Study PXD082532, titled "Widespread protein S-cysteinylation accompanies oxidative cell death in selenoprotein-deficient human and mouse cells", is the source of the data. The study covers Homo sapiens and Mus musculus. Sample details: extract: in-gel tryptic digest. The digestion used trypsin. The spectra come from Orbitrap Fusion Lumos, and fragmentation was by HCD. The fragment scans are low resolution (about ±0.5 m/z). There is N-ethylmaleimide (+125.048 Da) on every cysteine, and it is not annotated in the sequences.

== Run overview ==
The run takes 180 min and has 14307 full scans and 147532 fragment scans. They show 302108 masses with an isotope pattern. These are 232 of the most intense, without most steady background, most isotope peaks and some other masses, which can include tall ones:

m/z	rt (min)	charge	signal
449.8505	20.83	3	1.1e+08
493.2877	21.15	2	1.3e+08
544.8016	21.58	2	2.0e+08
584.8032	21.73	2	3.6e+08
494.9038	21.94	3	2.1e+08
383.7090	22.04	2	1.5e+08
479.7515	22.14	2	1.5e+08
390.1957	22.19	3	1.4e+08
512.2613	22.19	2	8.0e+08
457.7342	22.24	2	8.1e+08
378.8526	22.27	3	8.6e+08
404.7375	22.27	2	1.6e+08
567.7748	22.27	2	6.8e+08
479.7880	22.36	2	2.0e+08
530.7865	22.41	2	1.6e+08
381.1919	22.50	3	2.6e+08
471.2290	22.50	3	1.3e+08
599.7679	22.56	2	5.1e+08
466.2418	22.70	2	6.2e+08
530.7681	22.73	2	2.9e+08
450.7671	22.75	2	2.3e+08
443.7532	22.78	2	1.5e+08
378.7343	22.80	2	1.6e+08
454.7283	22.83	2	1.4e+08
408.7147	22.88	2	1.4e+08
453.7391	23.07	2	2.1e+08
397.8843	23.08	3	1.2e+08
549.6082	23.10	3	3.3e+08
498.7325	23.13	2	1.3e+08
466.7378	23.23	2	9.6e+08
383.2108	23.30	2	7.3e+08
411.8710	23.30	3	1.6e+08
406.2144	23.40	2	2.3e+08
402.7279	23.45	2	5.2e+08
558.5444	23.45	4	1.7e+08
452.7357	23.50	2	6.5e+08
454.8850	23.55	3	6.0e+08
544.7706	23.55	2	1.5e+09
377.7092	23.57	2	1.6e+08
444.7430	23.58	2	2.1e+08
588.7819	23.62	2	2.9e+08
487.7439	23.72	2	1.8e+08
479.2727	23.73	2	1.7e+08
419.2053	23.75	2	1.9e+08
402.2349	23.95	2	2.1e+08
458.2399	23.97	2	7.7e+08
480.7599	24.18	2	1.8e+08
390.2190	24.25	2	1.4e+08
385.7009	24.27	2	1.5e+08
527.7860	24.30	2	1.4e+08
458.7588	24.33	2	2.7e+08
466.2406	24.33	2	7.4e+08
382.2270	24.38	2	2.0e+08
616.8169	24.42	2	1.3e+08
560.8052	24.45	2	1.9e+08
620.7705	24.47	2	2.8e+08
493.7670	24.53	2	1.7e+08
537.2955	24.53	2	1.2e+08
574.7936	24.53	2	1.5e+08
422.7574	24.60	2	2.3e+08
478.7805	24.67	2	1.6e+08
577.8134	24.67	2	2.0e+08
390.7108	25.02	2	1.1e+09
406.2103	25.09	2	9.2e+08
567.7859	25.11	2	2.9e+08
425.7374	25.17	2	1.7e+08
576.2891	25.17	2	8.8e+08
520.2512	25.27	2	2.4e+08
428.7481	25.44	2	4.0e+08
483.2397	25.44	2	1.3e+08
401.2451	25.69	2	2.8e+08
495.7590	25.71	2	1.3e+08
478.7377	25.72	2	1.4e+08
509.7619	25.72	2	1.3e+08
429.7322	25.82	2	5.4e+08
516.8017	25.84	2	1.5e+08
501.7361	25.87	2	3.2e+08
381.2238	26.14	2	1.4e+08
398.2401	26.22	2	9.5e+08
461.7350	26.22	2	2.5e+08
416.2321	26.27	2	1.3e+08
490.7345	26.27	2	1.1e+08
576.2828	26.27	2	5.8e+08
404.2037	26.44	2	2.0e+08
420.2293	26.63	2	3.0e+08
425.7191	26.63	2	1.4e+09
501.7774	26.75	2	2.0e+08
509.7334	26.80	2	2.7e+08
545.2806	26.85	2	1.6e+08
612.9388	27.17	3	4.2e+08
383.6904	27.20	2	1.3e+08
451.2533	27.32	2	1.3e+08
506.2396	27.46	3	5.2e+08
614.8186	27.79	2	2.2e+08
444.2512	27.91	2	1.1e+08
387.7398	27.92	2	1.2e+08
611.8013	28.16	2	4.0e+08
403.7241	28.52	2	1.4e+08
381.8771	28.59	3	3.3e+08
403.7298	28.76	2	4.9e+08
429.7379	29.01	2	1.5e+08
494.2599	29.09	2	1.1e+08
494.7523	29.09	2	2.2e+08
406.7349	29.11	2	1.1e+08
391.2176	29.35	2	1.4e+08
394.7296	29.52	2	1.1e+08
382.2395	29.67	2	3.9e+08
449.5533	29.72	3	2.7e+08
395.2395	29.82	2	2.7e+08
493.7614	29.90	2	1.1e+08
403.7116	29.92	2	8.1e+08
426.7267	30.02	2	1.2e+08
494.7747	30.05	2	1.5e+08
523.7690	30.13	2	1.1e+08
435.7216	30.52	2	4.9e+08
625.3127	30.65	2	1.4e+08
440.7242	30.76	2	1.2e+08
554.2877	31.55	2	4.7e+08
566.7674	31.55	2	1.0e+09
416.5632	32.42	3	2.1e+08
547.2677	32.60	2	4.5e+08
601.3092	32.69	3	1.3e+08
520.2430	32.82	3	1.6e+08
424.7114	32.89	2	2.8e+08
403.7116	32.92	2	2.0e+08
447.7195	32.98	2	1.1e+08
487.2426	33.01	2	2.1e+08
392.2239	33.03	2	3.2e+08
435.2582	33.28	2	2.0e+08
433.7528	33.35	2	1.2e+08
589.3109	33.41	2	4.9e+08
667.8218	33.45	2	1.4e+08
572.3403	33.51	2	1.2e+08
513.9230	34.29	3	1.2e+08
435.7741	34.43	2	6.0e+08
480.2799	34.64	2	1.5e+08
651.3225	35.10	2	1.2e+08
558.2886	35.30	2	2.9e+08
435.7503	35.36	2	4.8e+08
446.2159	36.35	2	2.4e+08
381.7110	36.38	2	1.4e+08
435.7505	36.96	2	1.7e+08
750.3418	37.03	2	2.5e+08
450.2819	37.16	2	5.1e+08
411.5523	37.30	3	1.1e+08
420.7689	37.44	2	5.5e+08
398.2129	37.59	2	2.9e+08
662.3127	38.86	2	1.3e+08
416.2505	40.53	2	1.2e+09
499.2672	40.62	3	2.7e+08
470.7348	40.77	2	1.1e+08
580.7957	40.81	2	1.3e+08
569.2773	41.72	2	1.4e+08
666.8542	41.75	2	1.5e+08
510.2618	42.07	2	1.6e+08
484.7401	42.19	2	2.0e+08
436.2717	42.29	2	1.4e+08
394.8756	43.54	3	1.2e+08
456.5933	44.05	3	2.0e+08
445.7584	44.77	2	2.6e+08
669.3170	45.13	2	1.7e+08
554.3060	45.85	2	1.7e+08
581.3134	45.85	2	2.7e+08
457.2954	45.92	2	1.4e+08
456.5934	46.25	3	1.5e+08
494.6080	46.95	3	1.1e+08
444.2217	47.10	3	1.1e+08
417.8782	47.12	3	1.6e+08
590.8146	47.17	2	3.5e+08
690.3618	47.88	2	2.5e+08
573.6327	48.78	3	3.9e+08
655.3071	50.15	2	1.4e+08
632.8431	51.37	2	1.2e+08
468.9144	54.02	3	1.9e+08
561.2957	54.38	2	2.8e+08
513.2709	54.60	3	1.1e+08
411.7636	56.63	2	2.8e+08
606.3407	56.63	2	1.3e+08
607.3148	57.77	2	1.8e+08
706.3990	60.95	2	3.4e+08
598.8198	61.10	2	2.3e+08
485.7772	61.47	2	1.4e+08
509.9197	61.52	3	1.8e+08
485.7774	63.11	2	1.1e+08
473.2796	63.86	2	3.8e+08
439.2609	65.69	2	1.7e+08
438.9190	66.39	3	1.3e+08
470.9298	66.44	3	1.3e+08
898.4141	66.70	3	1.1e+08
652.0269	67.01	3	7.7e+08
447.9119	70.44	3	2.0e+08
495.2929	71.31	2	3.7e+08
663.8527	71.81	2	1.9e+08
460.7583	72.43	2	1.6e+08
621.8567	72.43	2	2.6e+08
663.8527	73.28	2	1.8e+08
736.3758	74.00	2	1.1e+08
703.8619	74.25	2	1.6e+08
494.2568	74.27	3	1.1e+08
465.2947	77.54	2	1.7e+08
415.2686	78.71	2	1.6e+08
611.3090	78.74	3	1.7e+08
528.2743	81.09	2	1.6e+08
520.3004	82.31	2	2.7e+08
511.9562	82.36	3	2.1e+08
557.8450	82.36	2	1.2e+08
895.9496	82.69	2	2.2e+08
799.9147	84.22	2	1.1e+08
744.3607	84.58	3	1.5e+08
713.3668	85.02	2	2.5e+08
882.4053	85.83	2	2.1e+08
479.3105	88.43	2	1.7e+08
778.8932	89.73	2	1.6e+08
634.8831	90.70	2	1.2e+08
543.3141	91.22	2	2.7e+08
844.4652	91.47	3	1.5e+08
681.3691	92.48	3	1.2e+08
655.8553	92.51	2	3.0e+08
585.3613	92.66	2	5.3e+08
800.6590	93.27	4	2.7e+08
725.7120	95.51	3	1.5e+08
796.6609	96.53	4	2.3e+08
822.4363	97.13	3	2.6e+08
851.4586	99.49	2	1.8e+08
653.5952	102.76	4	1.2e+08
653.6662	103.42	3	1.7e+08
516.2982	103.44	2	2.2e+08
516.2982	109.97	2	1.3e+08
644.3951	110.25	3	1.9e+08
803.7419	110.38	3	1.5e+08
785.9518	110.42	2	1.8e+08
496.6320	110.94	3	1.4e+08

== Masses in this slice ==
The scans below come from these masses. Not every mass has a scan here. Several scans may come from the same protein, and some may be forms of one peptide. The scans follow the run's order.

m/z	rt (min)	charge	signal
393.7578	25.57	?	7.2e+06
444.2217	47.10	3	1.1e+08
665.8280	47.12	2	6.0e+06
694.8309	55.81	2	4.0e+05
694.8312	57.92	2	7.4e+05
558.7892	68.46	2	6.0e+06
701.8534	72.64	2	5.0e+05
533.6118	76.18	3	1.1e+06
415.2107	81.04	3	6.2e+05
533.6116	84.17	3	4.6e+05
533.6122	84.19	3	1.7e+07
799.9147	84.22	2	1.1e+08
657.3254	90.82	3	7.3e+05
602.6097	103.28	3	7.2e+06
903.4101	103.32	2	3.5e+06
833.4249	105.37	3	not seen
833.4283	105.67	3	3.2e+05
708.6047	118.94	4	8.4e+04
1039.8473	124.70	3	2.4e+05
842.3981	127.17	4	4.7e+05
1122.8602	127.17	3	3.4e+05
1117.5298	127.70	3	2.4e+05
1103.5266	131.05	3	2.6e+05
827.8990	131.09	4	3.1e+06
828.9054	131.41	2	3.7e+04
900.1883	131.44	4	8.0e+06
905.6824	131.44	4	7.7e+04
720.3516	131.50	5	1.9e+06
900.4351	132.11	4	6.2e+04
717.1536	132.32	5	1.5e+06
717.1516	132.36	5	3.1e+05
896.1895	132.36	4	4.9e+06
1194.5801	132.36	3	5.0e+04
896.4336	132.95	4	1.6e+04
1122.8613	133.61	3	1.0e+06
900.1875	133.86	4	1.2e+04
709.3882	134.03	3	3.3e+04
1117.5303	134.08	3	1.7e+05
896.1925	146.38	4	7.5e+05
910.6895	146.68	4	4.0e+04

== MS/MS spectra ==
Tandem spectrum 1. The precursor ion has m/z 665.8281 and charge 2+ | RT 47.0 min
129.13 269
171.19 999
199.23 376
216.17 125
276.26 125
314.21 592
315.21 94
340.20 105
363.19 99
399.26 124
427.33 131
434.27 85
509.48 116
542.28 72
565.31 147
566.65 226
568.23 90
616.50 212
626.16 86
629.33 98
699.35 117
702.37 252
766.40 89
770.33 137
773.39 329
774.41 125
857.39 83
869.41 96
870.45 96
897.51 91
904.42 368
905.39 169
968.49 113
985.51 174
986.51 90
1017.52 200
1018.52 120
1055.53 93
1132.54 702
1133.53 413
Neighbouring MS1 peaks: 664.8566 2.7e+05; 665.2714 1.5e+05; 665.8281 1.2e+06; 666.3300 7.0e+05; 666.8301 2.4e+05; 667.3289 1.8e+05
Candidates:
  VVDLMAHMASKE (confidence 0.99)
From: Glyceraldehyde-3-phosphate dehydrogenase (GAPDH, P04406, Homo sapiens)
Ions assigned: 171.19: a2, 199.23: b2, 276.26: y2, 314.21: b3, 363.19: y3, 399.26: a4, 427.33: b4, 434.27: y4, 509.48: y9++, 565.31: y5, 616.50: y11++, 629.33: b6, 702.37: y6, 766.40: b7, 773.39: y7, 774.41: y7 iso1, 897.51: b8, 904.42: y8, 905.39: y8 iso1, 968.49: b9, 1017.52: y9, 1018.52: y9 iso1, 1055.53: b10, 1132.54: y10, 1133.53: y10 iso1

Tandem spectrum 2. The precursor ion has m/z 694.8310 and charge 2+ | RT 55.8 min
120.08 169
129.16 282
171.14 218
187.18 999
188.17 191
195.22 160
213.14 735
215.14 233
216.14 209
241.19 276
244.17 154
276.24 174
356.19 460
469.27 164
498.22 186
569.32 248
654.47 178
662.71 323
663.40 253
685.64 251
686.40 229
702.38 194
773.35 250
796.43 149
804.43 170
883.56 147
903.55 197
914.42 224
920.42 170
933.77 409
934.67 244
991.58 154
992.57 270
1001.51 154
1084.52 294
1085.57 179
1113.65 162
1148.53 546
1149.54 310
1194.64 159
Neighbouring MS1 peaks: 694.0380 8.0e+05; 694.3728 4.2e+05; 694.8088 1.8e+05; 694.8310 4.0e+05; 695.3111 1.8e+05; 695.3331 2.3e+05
Relative to scan 1, the neutral mass is about 58.01 Da heavier. Shared peaks include that scan's y2, y6 and y7. Moved by the same mass: scan 1's b10 to 1113.65.
Candidates:
  [+42.0106]-VVDLM[+15.9949]AHMASKE (confidence 0.80)
  none of these (confidence 0.20)
From: Glyceraldehyde-3-phosphate dehydrogenase (GAPDH, P04406, Homo sapiens), if the peptide is right
Ions assigned: 213.14: a2, 241.19: b2, 276.24: y2, 356.19: b3, 469.27: b4, 702.38: y6, 773.35: y7, 796.43: a7, 920.42: y8, 1113.65: b10, 1148.53: y10, 1149.54: y10 iso1

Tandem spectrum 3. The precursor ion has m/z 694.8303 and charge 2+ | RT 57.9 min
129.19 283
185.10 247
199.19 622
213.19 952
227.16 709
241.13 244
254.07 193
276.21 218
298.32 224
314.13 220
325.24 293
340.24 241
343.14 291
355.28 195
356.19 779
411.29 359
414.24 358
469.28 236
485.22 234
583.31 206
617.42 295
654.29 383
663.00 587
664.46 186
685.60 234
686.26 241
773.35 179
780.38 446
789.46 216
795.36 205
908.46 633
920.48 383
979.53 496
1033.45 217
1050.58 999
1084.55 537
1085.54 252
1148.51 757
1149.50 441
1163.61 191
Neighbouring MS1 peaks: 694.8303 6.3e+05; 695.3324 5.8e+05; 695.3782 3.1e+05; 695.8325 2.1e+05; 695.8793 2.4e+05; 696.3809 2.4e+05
Candidates:
  [+42.0106]-VVDLMAHM[+15.9949]ASKE (confidence 0.30)
  none of these (confidence 0.70)
From: Glyceraldehyde-3-phosphate dehydrogenase (GAPDH, P04406, Homo sapiens), if the peptide is right
Ions assigned: 213.19: a2, 241.13: b2, 276.21: y2, 356.19: b3, 469.28: b4, 685.60: prec-H2O++, 789.46: y7, 920.48: y8, 1033.45: y9, 1148.51: y10, 1149.50: y10 iso1

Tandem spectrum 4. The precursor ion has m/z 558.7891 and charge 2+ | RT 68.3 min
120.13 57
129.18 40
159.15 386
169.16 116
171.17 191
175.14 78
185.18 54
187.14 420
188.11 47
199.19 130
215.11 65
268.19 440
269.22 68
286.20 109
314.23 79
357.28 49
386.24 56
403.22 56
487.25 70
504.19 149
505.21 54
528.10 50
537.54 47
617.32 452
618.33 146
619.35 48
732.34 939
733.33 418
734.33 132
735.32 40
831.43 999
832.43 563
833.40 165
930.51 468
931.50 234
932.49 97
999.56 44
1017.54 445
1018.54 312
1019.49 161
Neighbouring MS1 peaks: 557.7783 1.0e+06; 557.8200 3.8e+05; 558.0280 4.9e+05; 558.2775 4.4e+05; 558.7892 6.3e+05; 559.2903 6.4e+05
Candidates:
  VSVVDLTCR (confidence 0.99)
From: Glyceraldehyde-3-phosphate dehydrogenase (GAPDH, P04406, Homo sapiens) (or a close relative)
Ions assigned: 159.15: a2, 169.16: b2-H2O, 175.14: y1, 187.14: b2, 268.19: b3-H2O, 286.20: b3, 357.28: a4, 386.24: y2-NH3, 403.22: y2, 487.25: y3-NH3, 504.19: y3, 505.21: y3 iso1, 617.32: y4, 618.33: y4 iso1, 732.34: y5, 733.33: y5 iso1, 831.43: y6, 832.43: y6 iso1, 930.51: y7, 931.50: y7 iso1, 999.56: y8-H2O, 1017.54: y8, 1018.54: y8 iso1

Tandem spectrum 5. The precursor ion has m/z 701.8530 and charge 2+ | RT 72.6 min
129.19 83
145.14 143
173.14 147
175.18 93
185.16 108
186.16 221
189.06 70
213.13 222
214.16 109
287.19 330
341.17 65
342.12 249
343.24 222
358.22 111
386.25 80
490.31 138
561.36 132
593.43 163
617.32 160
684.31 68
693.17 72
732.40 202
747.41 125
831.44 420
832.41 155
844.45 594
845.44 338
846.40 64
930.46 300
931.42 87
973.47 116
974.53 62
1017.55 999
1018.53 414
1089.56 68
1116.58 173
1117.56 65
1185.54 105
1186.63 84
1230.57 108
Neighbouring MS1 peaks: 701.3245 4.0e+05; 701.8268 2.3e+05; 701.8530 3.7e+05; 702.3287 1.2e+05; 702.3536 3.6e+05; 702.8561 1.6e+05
Against scan 4, the neutral mass is about 286.13 Da heavier. Recurring here: that scan's y1, y4, y5, y6, y7 and y8.
Candidates:
  TANVSVVDLTCR (confidence 0.99)
From: Glyceraldehyde-3-phosphate dehydrogenase (GAPDH, P04406, Homo sapiens)
Ions assigned: 145.14: a2, 173.14: b2, 175.18: y1, 287.19: b3, 358.22: a4, 386.25: b4, 617.32: y4, 693.17: prec-H2O++, 732.40: y5, 831.44: y6, 832.41: y6 iso1, 930.46: y7, 931.42: y7 iso1, 1017.55: y8, 1018.53: y8 iso1, 1116.58: y9, 1117.56: y9 iso1, 1230.57: y10

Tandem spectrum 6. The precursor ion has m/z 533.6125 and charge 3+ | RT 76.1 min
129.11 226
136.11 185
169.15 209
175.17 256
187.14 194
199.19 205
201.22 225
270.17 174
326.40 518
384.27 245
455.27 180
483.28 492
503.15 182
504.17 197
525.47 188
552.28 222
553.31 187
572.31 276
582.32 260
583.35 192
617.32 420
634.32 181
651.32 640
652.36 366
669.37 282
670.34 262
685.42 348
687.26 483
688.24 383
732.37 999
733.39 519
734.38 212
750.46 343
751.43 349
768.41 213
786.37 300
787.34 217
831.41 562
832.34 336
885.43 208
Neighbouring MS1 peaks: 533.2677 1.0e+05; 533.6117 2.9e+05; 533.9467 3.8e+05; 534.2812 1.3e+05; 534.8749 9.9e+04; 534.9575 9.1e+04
Compared with scan 5, the neutral mass is about 196.12 Da heavier. Recurring here: that scan's y1, y4, y5 and y6. Shifted by that mass: that scan's b3 to 483.28 (b5 here), b4 to 582.32 (b6 here).
Candidates:
  VPTANVSVVDLTCR (confidence 0.99)
From: Glyceraldehyde-3-phosphate dehydrogenase (GAPDH, P04406, Homo sapiens)
Ions assigned: 169.15: a2, 175.17: y1, 270.17: a3, 326.40: b7-H2O++, 455.27: a5, 483.28: b5, 504.17: y3, 582.32: b6, 617.32: y4, 651.32: y11++, 669.37: b7, 732.37: y5, 733.39: y5 iso1, 750.46: y13++, 768.41: b8, 831.41: y6, 832.34: y6 iso1

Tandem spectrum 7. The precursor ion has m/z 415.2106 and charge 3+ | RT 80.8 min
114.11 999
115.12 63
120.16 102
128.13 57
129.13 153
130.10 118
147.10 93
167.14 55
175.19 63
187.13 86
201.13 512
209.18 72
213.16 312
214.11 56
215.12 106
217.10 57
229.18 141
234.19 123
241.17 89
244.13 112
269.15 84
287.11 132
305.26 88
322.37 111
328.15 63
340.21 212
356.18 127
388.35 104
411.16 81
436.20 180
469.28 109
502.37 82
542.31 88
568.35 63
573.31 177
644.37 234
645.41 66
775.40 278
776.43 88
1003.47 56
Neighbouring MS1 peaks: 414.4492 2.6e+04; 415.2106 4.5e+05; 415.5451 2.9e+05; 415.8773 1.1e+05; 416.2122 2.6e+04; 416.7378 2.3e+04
Candidates:
  [+42.0106]-VVDLMAHMASK (confidence 0.85)
  none of these (confidence 0.15)
From: Glyceraldehyde-3-phosphate dehydrogenase (GAPDH, P04406, Homo sapiens)
Ions assigned: 114.11: a1, 129.13: y1-H2O, 147.10: y1, 213.16: a2, 217.10: y2-NH3, 234.19: y2, 241.17: b2, 287.11: y5++ or y3-H2O, 305.26: y3, 328.15: a3, 356.18: b3, 388.35: y7++, 436.20: y4, 469.28: b4, 502.37: y9++, 573.31: y5, 644.37: y6, 645.41: y6 iso1, 775.40: y7, 776.43: y7 iso1, 1003.47: y9

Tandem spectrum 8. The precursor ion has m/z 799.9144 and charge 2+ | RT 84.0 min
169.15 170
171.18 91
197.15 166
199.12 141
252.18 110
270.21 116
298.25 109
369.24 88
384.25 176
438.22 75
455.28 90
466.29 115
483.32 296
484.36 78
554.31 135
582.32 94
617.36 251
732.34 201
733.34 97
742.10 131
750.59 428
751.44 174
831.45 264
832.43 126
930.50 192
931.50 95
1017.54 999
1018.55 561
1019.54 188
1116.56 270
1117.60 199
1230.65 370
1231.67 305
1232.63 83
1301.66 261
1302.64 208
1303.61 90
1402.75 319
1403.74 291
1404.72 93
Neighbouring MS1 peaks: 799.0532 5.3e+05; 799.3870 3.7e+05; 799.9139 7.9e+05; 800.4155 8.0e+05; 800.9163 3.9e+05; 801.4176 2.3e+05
Same neutral mass as scan 6, at another charge, but 8 min later. The peaks in common include scan 6's b5, b6, y4, y5, y6 and y13++.
Candidates:
  VPTANVSVVDLTCR (confidence 0.99)
From: Glyceraldehyde-3-phosphate dehydrogenase (GAPDH, P04406, Homo sapiens)
Ions assigned: 169.15: a2, 197.15: b2, 270.21: a3, 298.25: b3, 369.24: b4, 455.28: a5, 466.29: b5-NH3, 483.32: b5, 484.36: b5 iso1, 554.31: a6, 582.32: b6, 617.36: y4, 732.34: y5, 733.34: y5 iso1, 750.59: y13++, 831.45: y6, 832.43: y6 iso1, 930.50: y7, 931.50: y7 iso1, 1017.54: y8, 1018.55: y8 iso1, 1116.56: y9, 1117.60: y9 iso1, 1230.65: y10, 1231.67: y10 iso1, 1301.66: y11, 1302.64: y11 iso1, 1402.75: y12, 1403.74: y12 iso1

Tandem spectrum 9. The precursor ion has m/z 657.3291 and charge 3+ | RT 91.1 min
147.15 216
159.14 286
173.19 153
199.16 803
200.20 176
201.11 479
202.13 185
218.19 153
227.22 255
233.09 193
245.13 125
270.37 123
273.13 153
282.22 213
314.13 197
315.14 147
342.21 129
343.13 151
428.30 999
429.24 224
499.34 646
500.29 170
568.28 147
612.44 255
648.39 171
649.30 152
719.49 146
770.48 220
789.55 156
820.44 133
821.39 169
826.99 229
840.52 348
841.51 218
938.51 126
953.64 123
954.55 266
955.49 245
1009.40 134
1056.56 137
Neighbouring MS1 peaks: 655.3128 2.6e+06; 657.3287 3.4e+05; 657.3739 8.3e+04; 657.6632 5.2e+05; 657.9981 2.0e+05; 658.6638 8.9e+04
Candidates:
  IISNASCTTNCLAPLAK (confidence 0.99)
From: Glyceraldehyde-3-phosphate dehydrogenase (GAPDH, P04406, Homo sapiens)
Ions assigned: 147.15: y1, 199.16: a2, 201.11: y2-NH3, 218.19: y2, 227.22: b2, 428.30: y4 or b4, 499.34: y5 or b5, 568.28: b6-H2O, 612.44: y6, 840.52: y7, 841.51: y7 iso1, 954.55: y8

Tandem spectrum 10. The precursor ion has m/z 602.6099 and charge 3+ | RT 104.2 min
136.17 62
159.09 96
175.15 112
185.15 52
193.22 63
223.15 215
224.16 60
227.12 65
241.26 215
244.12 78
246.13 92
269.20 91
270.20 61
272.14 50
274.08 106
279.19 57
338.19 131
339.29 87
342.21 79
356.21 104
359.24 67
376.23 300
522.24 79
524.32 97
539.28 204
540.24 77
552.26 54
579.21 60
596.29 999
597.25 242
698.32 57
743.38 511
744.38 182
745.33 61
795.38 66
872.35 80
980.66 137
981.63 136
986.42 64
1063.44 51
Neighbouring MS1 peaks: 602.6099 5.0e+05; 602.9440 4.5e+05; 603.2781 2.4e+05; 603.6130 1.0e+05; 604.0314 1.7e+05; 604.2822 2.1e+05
Candidates:
  [+42.0106]-LISWYDNEFGYSNR (confidence 0.85)
  none of these (confidence 0.15)
From: Glyceraldehyde-3-phosphate dehydrogenase (GAPDH, P04406, Homo sapiens)
Ions assigned: 136.17: immonium Y, 159.09: immonium W, 175.15: y1, 241.26: a2, 269.20: b2, 272.14: y2-NH3, 338.19: b3-H2O, 356.21: b3, 359.24: y3-NH3, 376.23: y3, 522.24: y4-NH3, 524.32: b4-H2O, 539.28: y4, 540.24: y4 iso1, 579.21: y5-NH3, 596.29: y5, 597.25: y5 iso1, 743.38: y6, 744.38: y6 iso1, 872.35: y7, 986.42: y8, 1063.44: b8

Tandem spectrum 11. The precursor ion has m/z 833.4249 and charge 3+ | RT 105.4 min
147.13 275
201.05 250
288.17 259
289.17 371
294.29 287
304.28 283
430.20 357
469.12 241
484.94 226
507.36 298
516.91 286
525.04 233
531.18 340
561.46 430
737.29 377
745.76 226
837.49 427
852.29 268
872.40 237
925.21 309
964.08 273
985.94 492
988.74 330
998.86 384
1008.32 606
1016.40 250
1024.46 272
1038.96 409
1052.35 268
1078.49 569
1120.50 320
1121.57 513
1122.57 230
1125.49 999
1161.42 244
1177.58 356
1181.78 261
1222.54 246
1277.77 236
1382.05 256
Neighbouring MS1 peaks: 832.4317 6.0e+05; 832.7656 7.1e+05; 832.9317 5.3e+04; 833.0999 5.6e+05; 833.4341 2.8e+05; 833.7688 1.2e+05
Candidates:
  GHQLSITCLVVTPDDSAIFSAAK (confidence 0.90)
From: U3 small nucleolar RNA-interacting protein 2 (RRP9, O43818, Homo sapiens)
Ions assigned: 147.13: y1, 201.05: y2-NH3, 289.17: y3, 561.46: y11++, 737.29: b7, 872.40: y16-H2O++, 988.74: y18++ or b18++, 1024.46: y10, 1078.49: b9, 1121.57: y11, 1122.57: y11 iso1, 1177.58: b10, 1222.54: y12

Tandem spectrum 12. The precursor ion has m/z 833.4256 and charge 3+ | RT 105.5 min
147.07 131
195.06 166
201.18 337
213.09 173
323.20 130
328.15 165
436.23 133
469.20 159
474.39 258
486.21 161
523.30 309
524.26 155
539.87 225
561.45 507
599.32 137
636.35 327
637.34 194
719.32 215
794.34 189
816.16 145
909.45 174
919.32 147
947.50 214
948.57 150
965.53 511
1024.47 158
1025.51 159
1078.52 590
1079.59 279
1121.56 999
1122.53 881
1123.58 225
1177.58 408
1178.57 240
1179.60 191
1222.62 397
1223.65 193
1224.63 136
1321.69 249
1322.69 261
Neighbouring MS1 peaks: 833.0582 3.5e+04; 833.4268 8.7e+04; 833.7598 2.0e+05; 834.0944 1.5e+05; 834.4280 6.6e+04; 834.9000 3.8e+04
The same precursor as scan 11 and at about the same time. The peaks in common include scan 11's b9, b10, y1, y10, y11, y11++ and y12.
Candidates:
  GHQLSITCLVVTPDDSAIFSAAK (confidence 0.99)
From: U3 small nucleolar RNA-interacting protein 2 (RRP9, O43818, Homo sapiens)
Ions assigned: 147.07: y1, 195.06: b2, 201.18: y2-NH3, 323.20: b3, 436.23: b4, 523.30: y5 or b5, 539.87: b9++, 561.45: y11++, 636.35: y6 or b6, 719.32: b7-H2O, 794.34: y8, 909.45: y9, 947.50: b8-H2O, 948.57: b8-H2O iso1, 965.53: b8, 1024.47: y10, 1078.52: b9, 1079.59: b9 iso1, 1121.56: y11, 1122.53: y11 iso1, 1177.58: b10, 1178.57: b10 iso1, 1222.62: y12, 1223.65: y12 iso1, 1321.69: y13

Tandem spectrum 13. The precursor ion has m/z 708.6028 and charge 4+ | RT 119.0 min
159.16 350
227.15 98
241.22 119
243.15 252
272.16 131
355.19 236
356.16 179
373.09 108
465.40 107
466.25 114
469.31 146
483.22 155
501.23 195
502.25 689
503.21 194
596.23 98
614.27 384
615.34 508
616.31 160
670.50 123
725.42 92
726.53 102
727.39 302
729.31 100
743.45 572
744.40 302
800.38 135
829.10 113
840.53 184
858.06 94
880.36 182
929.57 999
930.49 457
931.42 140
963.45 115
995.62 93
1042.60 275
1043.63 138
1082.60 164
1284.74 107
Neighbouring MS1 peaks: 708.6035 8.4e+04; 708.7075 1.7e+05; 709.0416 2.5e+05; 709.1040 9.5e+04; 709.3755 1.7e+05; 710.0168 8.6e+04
Candidates:
  ALQEASEAYLVGLFEDTNLCAIHAK (confidence 0.90)
From: Histone H3.2 (H3C15, Q71DI3, Homo sapiens) (or a close relative)
Ions assigned: 355.19: y3, 670.50: y11++, 729.31: b7, 743.45: y12++, 800.38: b8 or y13++, 829.10: y14++, 840.53: y22+++, 880.36: y7, 963.45: b9

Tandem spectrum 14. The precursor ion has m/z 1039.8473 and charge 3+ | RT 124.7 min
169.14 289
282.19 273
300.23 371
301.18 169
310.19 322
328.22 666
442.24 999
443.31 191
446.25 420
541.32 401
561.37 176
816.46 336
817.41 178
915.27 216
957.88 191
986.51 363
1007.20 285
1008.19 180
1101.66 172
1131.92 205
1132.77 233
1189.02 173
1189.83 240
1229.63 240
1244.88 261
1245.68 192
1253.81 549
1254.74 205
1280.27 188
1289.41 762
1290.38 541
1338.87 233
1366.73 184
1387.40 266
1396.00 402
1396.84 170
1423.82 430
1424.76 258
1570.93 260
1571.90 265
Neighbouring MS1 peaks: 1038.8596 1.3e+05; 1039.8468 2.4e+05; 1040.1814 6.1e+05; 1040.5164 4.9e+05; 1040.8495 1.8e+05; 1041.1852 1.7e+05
Candidates:
  [+42.0106]-VWNVAENSYVETLFGHQDAVAALDALSR (confidence 0.85)
  none of these (confidence 0.15)
From: U3 small nucleolar RNA-interacting protein 2 (RRP9, O43818, Homo sapiens)
Ions assigned: 300.23: a2, 310.19: b2-H2O, 328.22: b2, 442.24: b3, 443.31: b3 iso1, 446.25: y4, 541.32: b4, 561.37: y5, 816.46: y8, 817.41: y8 iso1, 957.88: y18++, 986.51: y10, 1007.20: y19++, 1101.66: y11, 1131.92: y21++, 1189.02: y22++, 1229.63: y12, 1253.81: y23++, 1280.27: y24-H2O++, 1289.41: y24++, 1338.87: y25++, 1366.73: y13, 1396.00: y26++, 1423.82: y14, 1424.76: y14 iso1, 1570.93: y15, 1571.90: y15 iso1

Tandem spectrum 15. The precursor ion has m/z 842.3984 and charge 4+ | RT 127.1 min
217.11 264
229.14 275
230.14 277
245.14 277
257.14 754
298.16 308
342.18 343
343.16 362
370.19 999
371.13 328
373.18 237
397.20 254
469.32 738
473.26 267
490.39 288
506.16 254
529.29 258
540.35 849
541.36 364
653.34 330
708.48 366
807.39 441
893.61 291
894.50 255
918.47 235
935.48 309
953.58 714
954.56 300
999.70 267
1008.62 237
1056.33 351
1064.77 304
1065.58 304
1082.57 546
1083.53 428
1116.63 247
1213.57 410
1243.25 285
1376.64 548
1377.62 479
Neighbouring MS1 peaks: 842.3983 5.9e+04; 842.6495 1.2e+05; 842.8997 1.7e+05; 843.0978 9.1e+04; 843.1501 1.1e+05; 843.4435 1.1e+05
Candidates:
  [+42.0106]-VDIVAINDPFIDLNYM[+15.9949]VYMFQYDSTHGK (confidence 0.85)
  none of these (confidence 0.15)
From: Glyceraldehyde-3-phosphate dehydrogenase (GAPDH, P04406, Homo sapiens)
Ions assigned: 229.14: a2, 257.14: b2, 342.18: a3, 370.19: b3, 371.13: b3 iso1, 469.32: b4, 490.39: b9++, 529.29: y5, 540.35: b5, 541.36: b5 iso1, 653.34: b6, 807.39: y7, 893.61: y14++, 918.47: y8-NH3, 935.48: y8, 1064.77: y17++, 1082.57: y9, 1083.53: y9 iso1, 1213.57: y10, 1243.25: y20++, 1376.64: y11, 1377.62: y11 iso1

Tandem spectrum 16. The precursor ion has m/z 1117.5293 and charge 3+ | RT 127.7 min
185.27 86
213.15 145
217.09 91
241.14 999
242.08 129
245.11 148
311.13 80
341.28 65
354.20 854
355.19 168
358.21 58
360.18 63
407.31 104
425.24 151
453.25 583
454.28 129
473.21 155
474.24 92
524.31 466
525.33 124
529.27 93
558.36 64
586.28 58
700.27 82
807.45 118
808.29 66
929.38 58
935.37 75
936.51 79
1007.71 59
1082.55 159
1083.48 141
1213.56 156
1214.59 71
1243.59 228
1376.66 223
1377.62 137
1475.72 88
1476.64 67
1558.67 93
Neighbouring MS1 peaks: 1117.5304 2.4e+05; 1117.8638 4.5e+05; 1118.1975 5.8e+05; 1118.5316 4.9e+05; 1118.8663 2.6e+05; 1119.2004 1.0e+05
Candidates:
  [+26.0157]-VDIVAINDPFIDLNYM[+15.9949]VYMFQYDSTHGK (confidence 0.40)
  none of these (confidence 0.60)
From: Glyceraldehyde-3-phosphate dehydrogenase (GAPDH, P04406, Homo sapiens), if the peptide is right
Ions assigned: 213.15: a2, 241.14: b2, 341.28: y3, 354.20: b3, 355.19: b3 iso1, 425.24: y4-NH3, 453.25: b4, 454.28: b4 iso1, 524.31: b5, 525.33: b5 iso1, 529.27: y5, 807.45: y7, 808.29: y7 iso1, 929.38: b16-H2O++, 935.37: y8, 1082.55: y9, 1213.56: y10, 1214.59: y10 iso1, 1376.66: y11, 1377.62: y11 iso1, 1475.72: y12, 1476.64: y12 iso1

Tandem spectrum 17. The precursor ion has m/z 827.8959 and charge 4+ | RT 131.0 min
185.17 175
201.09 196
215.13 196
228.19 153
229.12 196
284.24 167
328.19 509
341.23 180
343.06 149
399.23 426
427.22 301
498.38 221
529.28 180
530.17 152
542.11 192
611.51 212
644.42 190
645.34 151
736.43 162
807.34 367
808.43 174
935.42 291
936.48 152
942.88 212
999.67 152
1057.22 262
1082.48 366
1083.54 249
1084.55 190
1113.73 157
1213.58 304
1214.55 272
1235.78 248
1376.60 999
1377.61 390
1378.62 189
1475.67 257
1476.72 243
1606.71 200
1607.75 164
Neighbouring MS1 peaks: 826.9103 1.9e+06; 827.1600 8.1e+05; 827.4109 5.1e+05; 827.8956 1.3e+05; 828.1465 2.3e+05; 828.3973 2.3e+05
Against scan 15, this peptide measures about 58.01 Da lighter. The peaks in common include that scan's y5, y7, y8, y9, y10 and y11.
Candidates:
  VDIVAINDPFIDLNYMVYMFQYDSTHGK (confidence 0.99)
From: Glyceraldehyde-3-phosphate dehydrogenase (GAPDH, P04406, Homo sapiens)
Ions assigned: 215.13: b2, 328.19: b3, 341.23: y3, 399.23: a4, 427.22: b4, 498.38: b5, 529.28: y5, 611.51: b6, 644.42: y6, 807.34: y7, 808.43: y7 iso1, 935.42: y8, 936.48: y8 iso1, 942.88: y15++, 1082.48: y9, 1083.54: y9 iso1, 1213.58: y10, 1214.55: y10 iso1, 1376.60: y11, 1377.61: y11 iso1, 1475.67: y12, 1476.72: y12 iso1, 1606.71: y13, 1607.75: y13 iso1

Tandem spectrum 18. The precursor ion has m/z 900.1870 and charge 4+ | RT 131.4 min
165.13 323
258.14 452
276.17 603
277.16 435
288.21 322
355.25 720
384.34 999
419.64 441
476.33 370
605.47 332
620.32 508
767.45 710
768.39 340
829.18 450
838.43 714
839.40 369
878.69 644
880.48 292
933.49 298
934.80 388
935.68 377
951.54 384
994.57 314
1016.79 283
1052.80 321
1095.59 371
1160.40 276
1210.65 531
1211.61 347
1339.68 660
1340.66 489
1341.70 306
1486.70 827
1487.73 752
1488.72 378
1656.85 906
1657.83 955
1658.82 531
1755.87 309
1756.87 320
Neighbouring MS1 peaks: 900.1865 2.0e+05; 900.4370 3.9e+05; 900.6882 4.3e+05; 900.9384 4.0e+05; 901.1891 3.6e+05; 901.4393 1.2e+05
Relative to scan 13, the neutral mass is about 766.34 Da heavier. The peaks in common include scan 13's y3, y7 and y14++.
Candidates:
  FQSSAVM[+15.9949]ALQEASEAYLVGLFEDTNLCAIHAK (confidence 0.99)
From: Histone H3.2 (H3C15, Q71DI3, Homo sapiens)
Ions assigned: 258.14: b2-H2O, 276.17: b2, 355.25: y3, 384.34: y6++ or b7++, 620.32: b6, 767.45: y6, 768.39: y6 iso1, 829.18: y14++, 838.43: b8, 839.40: b8 iso1, 878.69: y15++, 880.48: y7, 933.49: b9-H2O, 934.80: y16++, 951.54: b9, 994.57: y8, 1016.79: y17++, 1095.59: y9, 1160.40: y20++, 1210.65: y10, 1211.61: y10 iso1, 1339.68: y11, 1340.66: y11 iso1, 1486.70: y12, 1487.73: y12 iso1, 1656.85: y14, 1657.83: y14 iso1, 1755.87: y15, 1756.87: y15 iso1

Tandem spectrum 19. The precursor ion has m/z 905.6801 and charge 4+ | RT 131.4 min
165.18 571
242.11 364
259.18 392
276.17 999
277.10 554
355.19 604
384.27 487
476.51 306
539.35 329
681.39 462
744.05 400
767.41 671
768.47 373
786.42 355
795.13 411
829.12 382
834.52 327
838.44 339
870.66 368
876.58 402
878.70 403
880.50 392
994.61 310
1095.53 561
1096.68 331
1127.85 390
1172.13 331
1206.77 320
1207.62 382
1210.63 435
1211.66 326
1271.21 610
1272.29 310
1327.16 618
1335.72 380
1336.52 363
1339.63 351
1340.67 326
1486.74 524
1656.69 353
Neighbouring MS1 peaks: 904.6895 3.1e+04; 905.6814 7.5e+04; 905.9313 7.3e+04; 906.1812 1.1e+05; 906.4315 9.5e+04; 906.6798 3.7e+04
Against scan 18, this peptide measures about 21.97 Da heavier. Shared peaks include scan 18's y8, y9, y10, y11, y12, y14, y14++ and y15++.
Candidates:
  FQSSAVM[+15.9949]ALQEASEAYLVGLFEDTNLCAIHAK, carrying a sodium ion in place of a proton (+21.982 Da) at an undetermined site (confidence 0.90)
From: Histone H3.2 (H3C15, Q71DI3, Homo sapiens)
Ions assigned: 259.18: b2-NH3, 276.17: b2, 355.19: y3, 384.27: y6++ or b7++, 539.35: y5, 744.05: y12++, 767.41: y6 or b7, 829.12: y14++, 838.44: b8, 876.58: b16++, 878.70: y15++, 880.50: y7, 994.61: y8, 1095.53: y9, 1096.68: y9 iso1, 1127.85: y19++, 1206.77: y21++, 1210.63: y10, 1211.66: y10 iso1, 1271.21: y22++, 1339.63: y11, 1340.67: y11 iso1, 1486.74: y12, 1656.69: y14

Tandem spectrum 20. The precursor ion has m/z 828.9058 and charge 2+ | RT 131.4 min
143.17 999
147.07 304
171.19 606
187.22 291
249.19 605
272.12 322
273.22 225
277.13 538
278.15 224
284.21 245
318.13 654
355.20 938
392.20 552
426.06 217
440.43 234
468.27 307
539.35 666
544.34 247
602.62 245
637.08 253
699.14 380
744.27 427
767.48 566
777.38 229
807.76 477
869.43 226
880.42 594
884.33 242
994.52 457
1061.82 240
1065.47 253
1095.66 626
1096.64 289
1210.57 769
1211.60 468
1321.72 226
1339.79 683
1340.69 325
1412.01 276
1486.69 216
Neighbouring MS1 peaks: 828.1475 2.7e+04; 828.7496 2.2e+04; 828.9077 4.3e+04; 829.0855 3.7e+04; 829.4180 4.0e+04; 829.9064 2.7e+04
Relative to scan 18, this peptide measures about 1940.92 Da lighter. Shared peaks include scan 18's y3, y6, y7, y8, y9, y10, y11 and y12.
Candidates:
  GLFEDTNLCAIHAK (confidence 0.99)
From: Histone H3.2 (H3C15, Q71DI3, Homo sapiens) (or a close relative)
Ions assigned: 143.17: a2, 147.07: y1, 171.19: b2, 318.13: b3, 355.20: y3, 468.27: y4, 539.35: y5, 544.34: b5-H2O, 744.27: y12++, 767.48: y6, 777.38: b7, 880.42: y7, 994.52: y8, 1095.66: y9, 1096.64: y9 iso1, 1210.57: y10, 1211.60: y10 iso1, 1321.72: y11-H2O, 1339.79: y11, 1340.69: y11 iso1, 1486.69: y12

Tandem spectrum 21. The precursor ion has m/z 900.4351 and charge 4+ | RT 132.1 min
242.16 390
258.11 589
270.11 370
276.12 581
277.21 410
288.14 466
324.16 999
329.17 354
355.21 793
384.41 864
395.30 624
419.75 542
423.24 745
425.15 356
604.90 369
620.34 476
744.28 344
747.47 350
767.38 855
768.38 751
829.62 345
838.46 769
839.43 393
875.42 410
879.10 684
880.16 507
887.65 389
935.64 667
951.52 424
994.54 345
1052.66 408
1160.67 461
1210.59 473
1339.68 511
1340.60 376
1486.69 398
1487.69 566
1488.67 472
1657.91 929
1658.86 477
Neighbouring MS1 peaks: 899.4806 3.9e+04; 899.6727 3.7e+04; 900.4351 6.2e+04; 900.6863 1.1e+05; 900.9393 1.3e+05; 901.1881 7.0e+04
Candidates: no peptide assigned

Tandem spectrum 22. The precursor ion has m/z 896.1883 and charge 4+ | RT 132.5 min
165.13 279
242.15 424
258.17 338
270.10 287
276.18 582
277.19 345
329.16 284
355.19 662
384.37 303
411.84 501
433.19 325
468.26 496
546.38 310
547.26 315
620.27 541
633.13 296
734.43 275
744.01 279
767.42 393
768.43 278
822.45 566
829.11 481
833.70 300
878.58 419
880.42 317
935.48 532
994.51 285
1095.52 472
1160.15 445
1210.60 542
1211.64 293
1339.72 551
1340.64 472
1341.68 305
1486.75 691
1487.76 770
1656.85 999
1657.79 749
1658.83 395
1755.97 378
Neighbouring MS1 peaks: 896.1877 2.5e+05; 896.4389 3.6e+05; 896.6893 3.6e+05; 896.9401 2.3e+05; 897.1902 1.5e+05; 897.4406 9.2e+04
Compared with scan 18, the neutral mass is about 15.99 Da lighter. Shared peaks include scan 18's y10, y11, y12, y14, y14++, y15, y15++ and y20++. Shifted by that mass: scan 18's b8 to 822.45, b9 to 935.48.
Candidates:
  FQSSAVMALQEASEAYLVGLFEDTNLCAIHAK (confidence 0.99)
From: Histone H3.2 (H3C15, Q71DI3, Homo sapiens)
Ions assigned: 258.17: b2-H2O, 270.10: y5++, 276.18: b2, 355.19: y3, 384.37: y6++, 411.84: b8++, 433.19: b4-NH3, 468.26: y4, 620.27: b6, 734.43: b7-NH3, 744.01: y12++, 767.42: y6, 822.45: b8, 829.11: y14++, 878.58: y15++, 880.42: y7, 935.48: b9, 994.51: y8, 1095.52: y9, 1160.15: y20++, 1210.60: y10, 1211.64: y10 iso1, 1339.72: y11, 1340.64: y11 iso1, 1486.75: y12, 1487.76: y12 iso1, 1656.85: y14, 1657.79: y14 iso1, 1755.97: y15

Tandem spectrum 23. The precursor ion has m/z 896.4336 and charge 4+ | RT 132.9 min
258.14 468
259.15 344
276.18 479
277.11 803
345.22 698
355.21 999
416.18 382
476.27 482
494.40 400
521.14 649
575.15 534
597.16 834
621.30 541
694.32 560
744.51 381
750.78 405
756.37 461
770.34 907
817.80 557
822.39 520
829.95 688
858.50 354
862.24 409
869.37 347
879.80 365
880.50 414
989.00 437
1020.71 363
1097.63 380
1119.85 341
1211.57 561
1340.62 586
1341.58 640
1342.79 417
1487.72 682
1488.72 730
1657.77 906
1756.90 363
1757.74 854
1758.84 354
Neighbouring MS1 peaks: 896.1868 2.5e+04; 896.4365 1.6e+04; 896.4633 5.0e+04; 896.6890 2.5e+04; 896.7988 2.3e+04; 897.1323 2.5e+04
Relative to scan 22, this peptide measures about 0.98 Da heavier. The peaks in common include that scan's b2, b8, y3 and y7.
Candidates:
  FQSSAVMALQEASEAYLVGLFEDTN[+0.9840]LCAIHAK (confidence 0.80)
  none of these (confidence 0.20)
From: Histone H3.2 (H3C15, Q71DI3, Homo sapiens), if the peptide is right
Ions assigned: 258.14: b2-H2O, 276.18: b2, 355.21: y3, 521.14: b5, 744.51: y12++, 822.39: b8, 880.50: y7, 1211.57: y10, 1340.62: y11, 1487.72: y12, 1488.72: y12 iso1, 1657.77: y14, 1756.90: y15

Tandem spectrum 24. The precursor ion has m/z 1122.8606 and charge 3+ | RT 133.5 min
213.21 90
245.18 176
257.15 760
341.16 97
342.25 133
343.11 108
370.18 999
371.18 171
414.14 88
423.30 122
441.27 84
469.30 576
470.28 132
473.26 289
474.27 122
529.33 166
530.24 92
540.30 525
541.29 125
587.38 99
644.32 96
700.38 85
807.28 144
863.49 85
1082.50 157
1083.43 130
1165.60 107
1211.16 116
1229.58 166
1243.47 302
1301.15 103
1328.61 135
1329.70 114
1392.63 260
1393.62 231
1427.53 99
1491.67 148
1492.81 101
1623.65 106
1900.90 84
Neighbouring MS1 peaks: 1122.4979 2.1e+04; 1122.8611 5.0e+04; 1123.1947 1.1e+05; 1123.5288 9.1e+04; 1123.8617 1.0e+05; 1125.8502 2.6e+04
Candidates:
  [+42.0106]-VDIVAINDPFIDLNYMVYM[+15.9949]FQYDSTHGK (confidence 0.40)
  none of these (confidence 0.60)
From: Glyceraldehyde-3-phosphate dehydrogenase (GAPDH, P04406, Homo sapiens), if the peptide is right
Ions assigned: 257.15: b2, 341.16: y3, 342.25: a3, 370.18: b3, 371.18: b3 iso1, 441.27: a4, 469.30: b4, 470.28: b4 iso1, 529.33: y5, 540.30: b5, 541.29: b5 iso1, 644.32: y6, 807.28: y7, 1082.50: y9, 1083.43: y9 iso1, 1229.58: y10, 1243.47: y20++, 1392.63: y11, 1393.62: y11 iso1, 1491.67: y12, 1492.81: y12 iso1

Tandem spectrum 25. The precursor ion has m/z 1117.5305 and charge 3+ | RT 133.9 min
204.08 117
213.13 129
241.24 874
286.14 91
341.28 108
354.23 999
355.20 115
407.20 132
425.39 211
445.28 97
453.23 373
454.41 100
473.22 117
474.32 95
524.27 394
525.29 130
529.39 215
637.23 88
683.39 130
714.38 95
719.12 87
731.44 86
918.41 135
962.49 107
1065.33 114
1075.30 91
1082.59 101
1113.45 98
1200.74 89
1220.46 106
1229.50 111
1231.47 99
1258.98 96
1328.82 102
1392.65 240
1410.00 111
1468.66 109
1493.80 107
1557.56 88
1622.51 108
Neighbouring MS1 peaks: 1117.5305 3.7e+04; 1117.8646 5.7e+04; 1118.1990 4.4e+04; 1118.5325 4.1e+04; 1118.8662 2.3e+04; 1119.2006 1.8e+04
Candidates:
  [+26.0157]-VDIVAINDPFIDLNYMVYM[+15.9949]FQYDSTHGK (confidence 0.40)
  none of these (confidence 0.60)
From: Glyceraldehyde-3-phosphate dehydrogenase (GAPDH, P04406, Homo sapiens), if the peptide is right
Ions assigned: 204.08: y2, 213.13: a2, 241.24: b2, 341.28: y3, 354.23: b3, 355.20: b3 iso1, 453.23: b4, 454.41: b4 iso1, 524.27: b5, 525.29: b5 iso1, 529.39: y5, 637.23: b6, 918.41: y8-NH3, 1065.33: y9-NH3, 1082.59: y9, 1229.50: y10, 1392.65: y11, 1622.51: y13

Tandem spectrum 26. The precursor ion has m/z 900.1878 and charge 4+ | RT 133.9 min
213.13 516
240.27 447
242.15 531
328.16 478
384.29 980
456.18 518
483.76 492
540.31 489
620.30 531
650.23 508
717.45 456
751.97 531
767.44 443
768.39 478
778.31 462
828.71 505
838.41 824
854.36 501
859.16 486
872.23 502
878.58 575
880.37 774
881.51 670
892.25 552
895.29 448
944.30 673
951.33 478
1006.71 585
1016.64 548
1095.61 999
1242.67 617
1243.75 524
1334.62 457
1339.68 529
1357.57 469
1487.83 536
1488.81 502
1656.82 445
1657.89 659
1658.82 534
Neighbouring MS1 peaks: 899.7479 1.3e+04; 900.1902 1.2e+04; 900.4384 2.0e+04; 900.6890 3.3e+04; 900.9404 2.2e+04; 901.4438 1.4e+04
Same precursor as scan 18, but 3 min later. Recurring here: that scan's b8, y6, y7, y9, y11, y14, y15++ and y17++.
Candidates:
  FQSSAVM[+15.9949]ALQEASEAYLVGLFEDTNLCAIHAK (confidence 0.90)
From: Histone H3.2 (H3C15, Q71DI3, Homo sapiens)
Ions assigned: 384.29: y6++ or b7++, 620.30: b6, 767.44: y6, 838.41: b8, 878.58: y15++, 880.37: y7, 1016.64: y17++, 1095.61: y9, 1339.68: y11, 1656.82: y14

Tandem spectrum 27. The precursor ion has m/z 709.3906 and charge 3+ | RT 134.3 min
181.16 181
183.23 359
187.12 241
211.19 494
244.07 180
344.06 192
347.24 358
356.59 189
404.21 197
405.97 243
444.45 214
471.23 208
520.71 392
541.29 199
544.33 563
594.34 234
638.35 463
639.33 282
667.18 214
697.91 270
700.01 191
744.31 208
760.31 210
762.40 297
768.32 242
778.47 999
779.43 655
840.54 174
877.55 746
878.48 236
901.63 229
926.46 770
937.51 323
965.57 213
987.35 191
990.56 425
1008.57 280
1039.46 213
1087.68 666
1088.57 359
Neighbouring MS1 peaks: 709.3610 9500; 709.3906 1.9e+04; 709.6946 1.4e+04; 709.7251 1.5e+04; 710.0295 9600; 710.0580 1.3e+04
Candidates:
  QLDLLCDIPLVGFINSLK (confidence 0.90)
From: U3 small nucleolar RNA-interacting protein 2 (RRP9, O43818, Homo sapiens)
Ions assigned: 347.24: y3, 544.33: y10++, 778.47: y7, 779.43: y7 iso1, 877.55: y8, 878.48: y8 iso1, 926.46: b7, 990.56: b17++ or y9, 1039.46: b8, 1087.68: y10, 1088.57: y10 iso1

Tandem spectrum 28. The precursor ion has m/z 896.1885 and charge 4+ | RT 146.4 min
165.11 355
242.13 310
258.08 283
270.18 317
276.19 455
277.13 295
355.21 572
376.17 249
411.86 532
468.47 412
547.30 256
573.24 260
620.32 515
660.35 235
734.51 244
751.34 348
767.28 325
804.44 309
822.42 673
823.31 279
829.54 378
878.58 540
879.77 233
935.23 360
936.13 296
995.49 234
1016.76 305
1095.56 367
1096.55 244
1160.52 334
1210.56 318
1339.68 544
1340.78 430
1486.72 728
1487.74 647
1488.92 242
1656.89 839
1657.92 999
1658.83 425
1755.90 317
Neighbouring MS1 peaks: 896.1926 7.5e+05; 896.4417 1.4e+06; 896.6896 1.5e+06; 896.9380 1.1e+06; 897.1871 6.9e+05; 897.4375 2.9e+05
The same precursor as scan 22, but 14 min later. Recurring here: scan 22's y9, y10, y11, y12, y14, y15, y15++ and y20++.
Candidates:
  FQSSAVMALQEASEAYLVGLFEDTNLCAIHAK (confidence 0.99)
From: Histone H3.2 (H3C15, Q71DI3, Homo sapiens)
Ions assigned: 258.08: b2-H2O, 270.18: y5++, 276.19: b2, 355.21: y3, 376.17: b7++, 411.86: b8++, 468.47: y4 or b9++, 620.32: b6, 751.34: b7, 767.28: y6, 804.44: b8-H2O, 822.42: b8, 823.31: b8 iso1, 878.58: y15++, 935.23: y16++, 1016.76: y17++, 1095.56: y9, 1096.55: y9 iso1, 1160.52: y20++, 1210.56: y10, 1339.68: y11, 1340.78: y11 iso1, 1486.72: y12, 1487.74: y12 iso1, 1656.89: y14, 1657.92: y14 iso1, 1755.90: y15

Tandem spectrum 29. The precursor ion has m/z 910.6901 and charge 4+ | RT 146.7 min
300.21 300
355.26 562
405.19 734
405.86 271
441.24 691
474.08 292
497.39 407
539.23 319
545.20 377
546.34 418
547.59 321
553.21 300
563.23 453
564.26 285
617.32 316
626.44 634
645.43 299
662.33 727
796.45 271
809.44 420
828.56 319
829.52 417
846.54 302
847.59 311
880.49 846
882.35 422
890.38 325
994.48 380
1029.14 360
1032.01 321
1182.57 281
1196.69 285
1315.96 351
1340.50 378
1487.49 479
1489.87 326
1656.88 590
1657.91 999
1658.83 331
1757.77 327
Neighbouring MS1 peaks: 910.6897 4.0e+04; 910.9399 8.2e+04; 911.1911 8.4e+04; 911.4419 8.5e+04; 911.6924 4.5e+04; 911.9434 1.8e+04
Candidates:
  [+42.0106]-FQSSAVM[+15.9949]ALQEASEAYLVGLFEDTNLCAIHAK (confidence 0.40)
  none of these (confidence 0.60)
From: Histone H3.2 (H3C15, Q71DI3, Homo sapiens), if the peptide is right
Ions assigned: 300.21: b2-H2O, 355.26: y3, 405.19: b3, 474.08: b4-H2O, 539.23: y5, 545.20: b5-H2O, 563.23: b5, 645.43: b6-NH3, 662.33: b6, 809.44: b7, 880.49: y7, 994.48: y8, 1489.87: y26++, 1656.88: y14

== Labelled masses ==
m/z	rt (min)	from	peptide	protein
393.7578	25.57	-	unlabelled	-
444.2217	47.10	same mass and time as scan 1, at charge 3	VVDLMAHMASKE	GAPDH
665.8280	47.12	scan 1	VVDLMAHMASKE	GAPDH
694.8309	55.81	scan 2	[+42.0106]-VVDLM[+15.9949]AHMASKE (uncertain)	GAPDH, if the peptide is right
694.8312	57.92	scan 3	[+42.0106]-VVDLMAHM[+15.9949]ASKE (only a guess)	GAPDH, if the peptide is right
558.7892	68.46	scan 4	VSVVDLTCR	GAPDH (or a close relative)
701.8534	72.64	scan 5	TANVSVVDLTCR	GAPDH
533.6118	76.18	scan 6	VPTANVSVVDLTCR	GAPDH
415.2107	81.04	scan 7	[+42.0106]-VVDLMAHMASK	GAPDH
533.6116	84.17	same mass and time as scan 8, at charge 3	VPTANVSVVDLTCR	GAPDH
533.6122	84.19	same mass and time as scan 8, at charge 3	VPTANVSVVDLTCR	GAPDH
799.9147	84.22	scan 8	VPTANVSVVDLTCR	GAPDH
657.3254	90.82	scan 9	IISNASCTTNCLAPLAK	GAPDH
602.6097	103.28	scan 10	[+42.0106]-LISWYDNEFGYSNR	GAPDH
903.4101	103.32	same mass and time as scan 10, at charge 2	[+42.0106]-LISWYDNEFGYSNR	GAPDH
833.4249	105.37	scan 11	GHQLSITCLVVTPDDSAIFSAAK	RRP9
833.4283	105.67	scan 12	GHQLSITCLVVTPDDSAIFSAAK	RRP9
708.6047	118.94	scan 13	ALQEASEAYLVGLFEDTNLCAIHAK	H3C15 (or a close relative)
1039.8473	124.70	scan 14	[+42.0106]-VWNVAENSYVETLFGHQDAVAALDALSR	RRP9
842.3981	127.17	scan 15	[+42.0106]-VDIVAINDPFIDLNYM[+15.9949]VYMFQYDSTHGK	GAPDH
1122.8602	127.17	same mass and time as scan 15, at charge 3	[+42.0106]-VDIVAINDPFIDLNYM[+15.9949]VYMFQYDSTHGK	GAPDH
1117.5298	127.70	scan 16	[+26.0157]-VDIVAINDPFIDLNYM[+15.9949]VYMFQYDSTHGK (only a guess)	GAPDH, if the peptide is right
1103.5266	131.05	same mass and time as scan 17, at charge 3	VDIVAINDPFIDLNYMVYMFQYDSTHGK	GAPDH
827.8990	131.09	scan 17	VDIVAINDPFIDLNYMVYMFQYDSTHGK	GAPDH
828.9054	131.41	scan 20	GLFEDTNLCAIHAK	H3C15 (or a close relative)
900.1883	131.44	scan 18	FQSSAVM[+15.9949]ALQEASEAYLVGLFEDTNLCAIHAK	H3C15
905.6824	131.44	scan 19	FQSSAVM[+15.9949]ALQEASEAYLVGLFEDTNLCAIHAK and a sodium ion in place of a proton (+21.982 Da), position not fixed by the fragments	H3C15
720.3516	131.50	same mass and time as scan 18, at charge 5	FQSSAVM[+15.9949]ALQEASEAYLVGLFEDTNLCAIHAK	H3C15
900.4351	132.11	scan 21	unlabelled	-
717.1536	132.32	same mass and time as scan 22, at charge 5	FQSSAVMALQEASEAYLVGLFEDTNLCAIHAK	H3C15
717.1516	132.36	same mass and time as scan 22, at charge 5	FQSSAVMALQEASEAYLVGLFEDTNLCAIHAK	H3C15
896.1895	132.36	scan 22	FQSSAVMALQEASEAYLVGLFEDTNLCAIHAK	H3C15
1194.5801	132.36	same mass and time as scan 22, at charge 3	FQSSAVMALQEASEAYLVGLFEDTNLCAIHAK	H3C15
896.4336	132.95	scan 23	FQSSAVMALQEASEAYLVGLFEDTN[+0.9840]LCAIHAK (uncertain)	H3C15, if the peptide is right
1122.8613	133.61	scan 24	[+42.0106]-VDIVAINDPFIDLNYMVYM[+15.9949]FQYDSTHGK (only a guess)	GAPDH, if the peptide is right
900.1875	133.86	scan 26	FQSSAVM[+15.9949]ALQEASEAYLVGLFEDTNLCAIHAK	H3C15
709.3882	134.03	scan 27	QLDLLCDIPLVGFINSLK	RRP9
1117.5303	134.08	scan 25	[+26.0157]-VDIVAINDPFIDLNYMVYM[+15.9949]FQYDSTHGK (only a guess)	GAPDH, if the peptide is right
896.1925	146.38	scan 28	FQSSAVMALQEASEAYLVGLFEDTNLCAIHAK	H3C15
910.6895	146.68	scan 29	[+42.0106]-FQSSAVM[+15.9949]ALQEASEAYLVGLFEDTNLCAIHAK (only a guess)	H3C15, if the peptide is right

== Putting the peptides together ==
- Scans 1, 4, 5, 6, 7, 8, 9, 10, 15 and 17: 8 peptides of Glyceraldehyde-3-phosphate dehydrogenase (GAPDH, P04406, Homo sapiens). These scans cover residues 28-55, 146-162, 235-248 and 310-335 of its 335 residues. 1 of the peptides could also come from a close relative. Scans 2, 3, 16, 24 and 25 may belong here too.
- Scans 11, 12, 14 and 27: 3 peptides of U3 small nucleolar RNA-interacting protein 2 (RRP9, O43818, Homo sapiens). These scans cover residues 144-166, 267-294 and 411-428 of its 475 residues.
- Scans 13, 18, 19, 20, 22, 26 and 28: 3 peptides of Histone H3.2 (H3C15, Q71DI3, Homo sapiens). These scans cover residues 85-116 of its 136 residues. 2 of the peptides could also come from a close relative. Scans 23 and 29 may belong here too.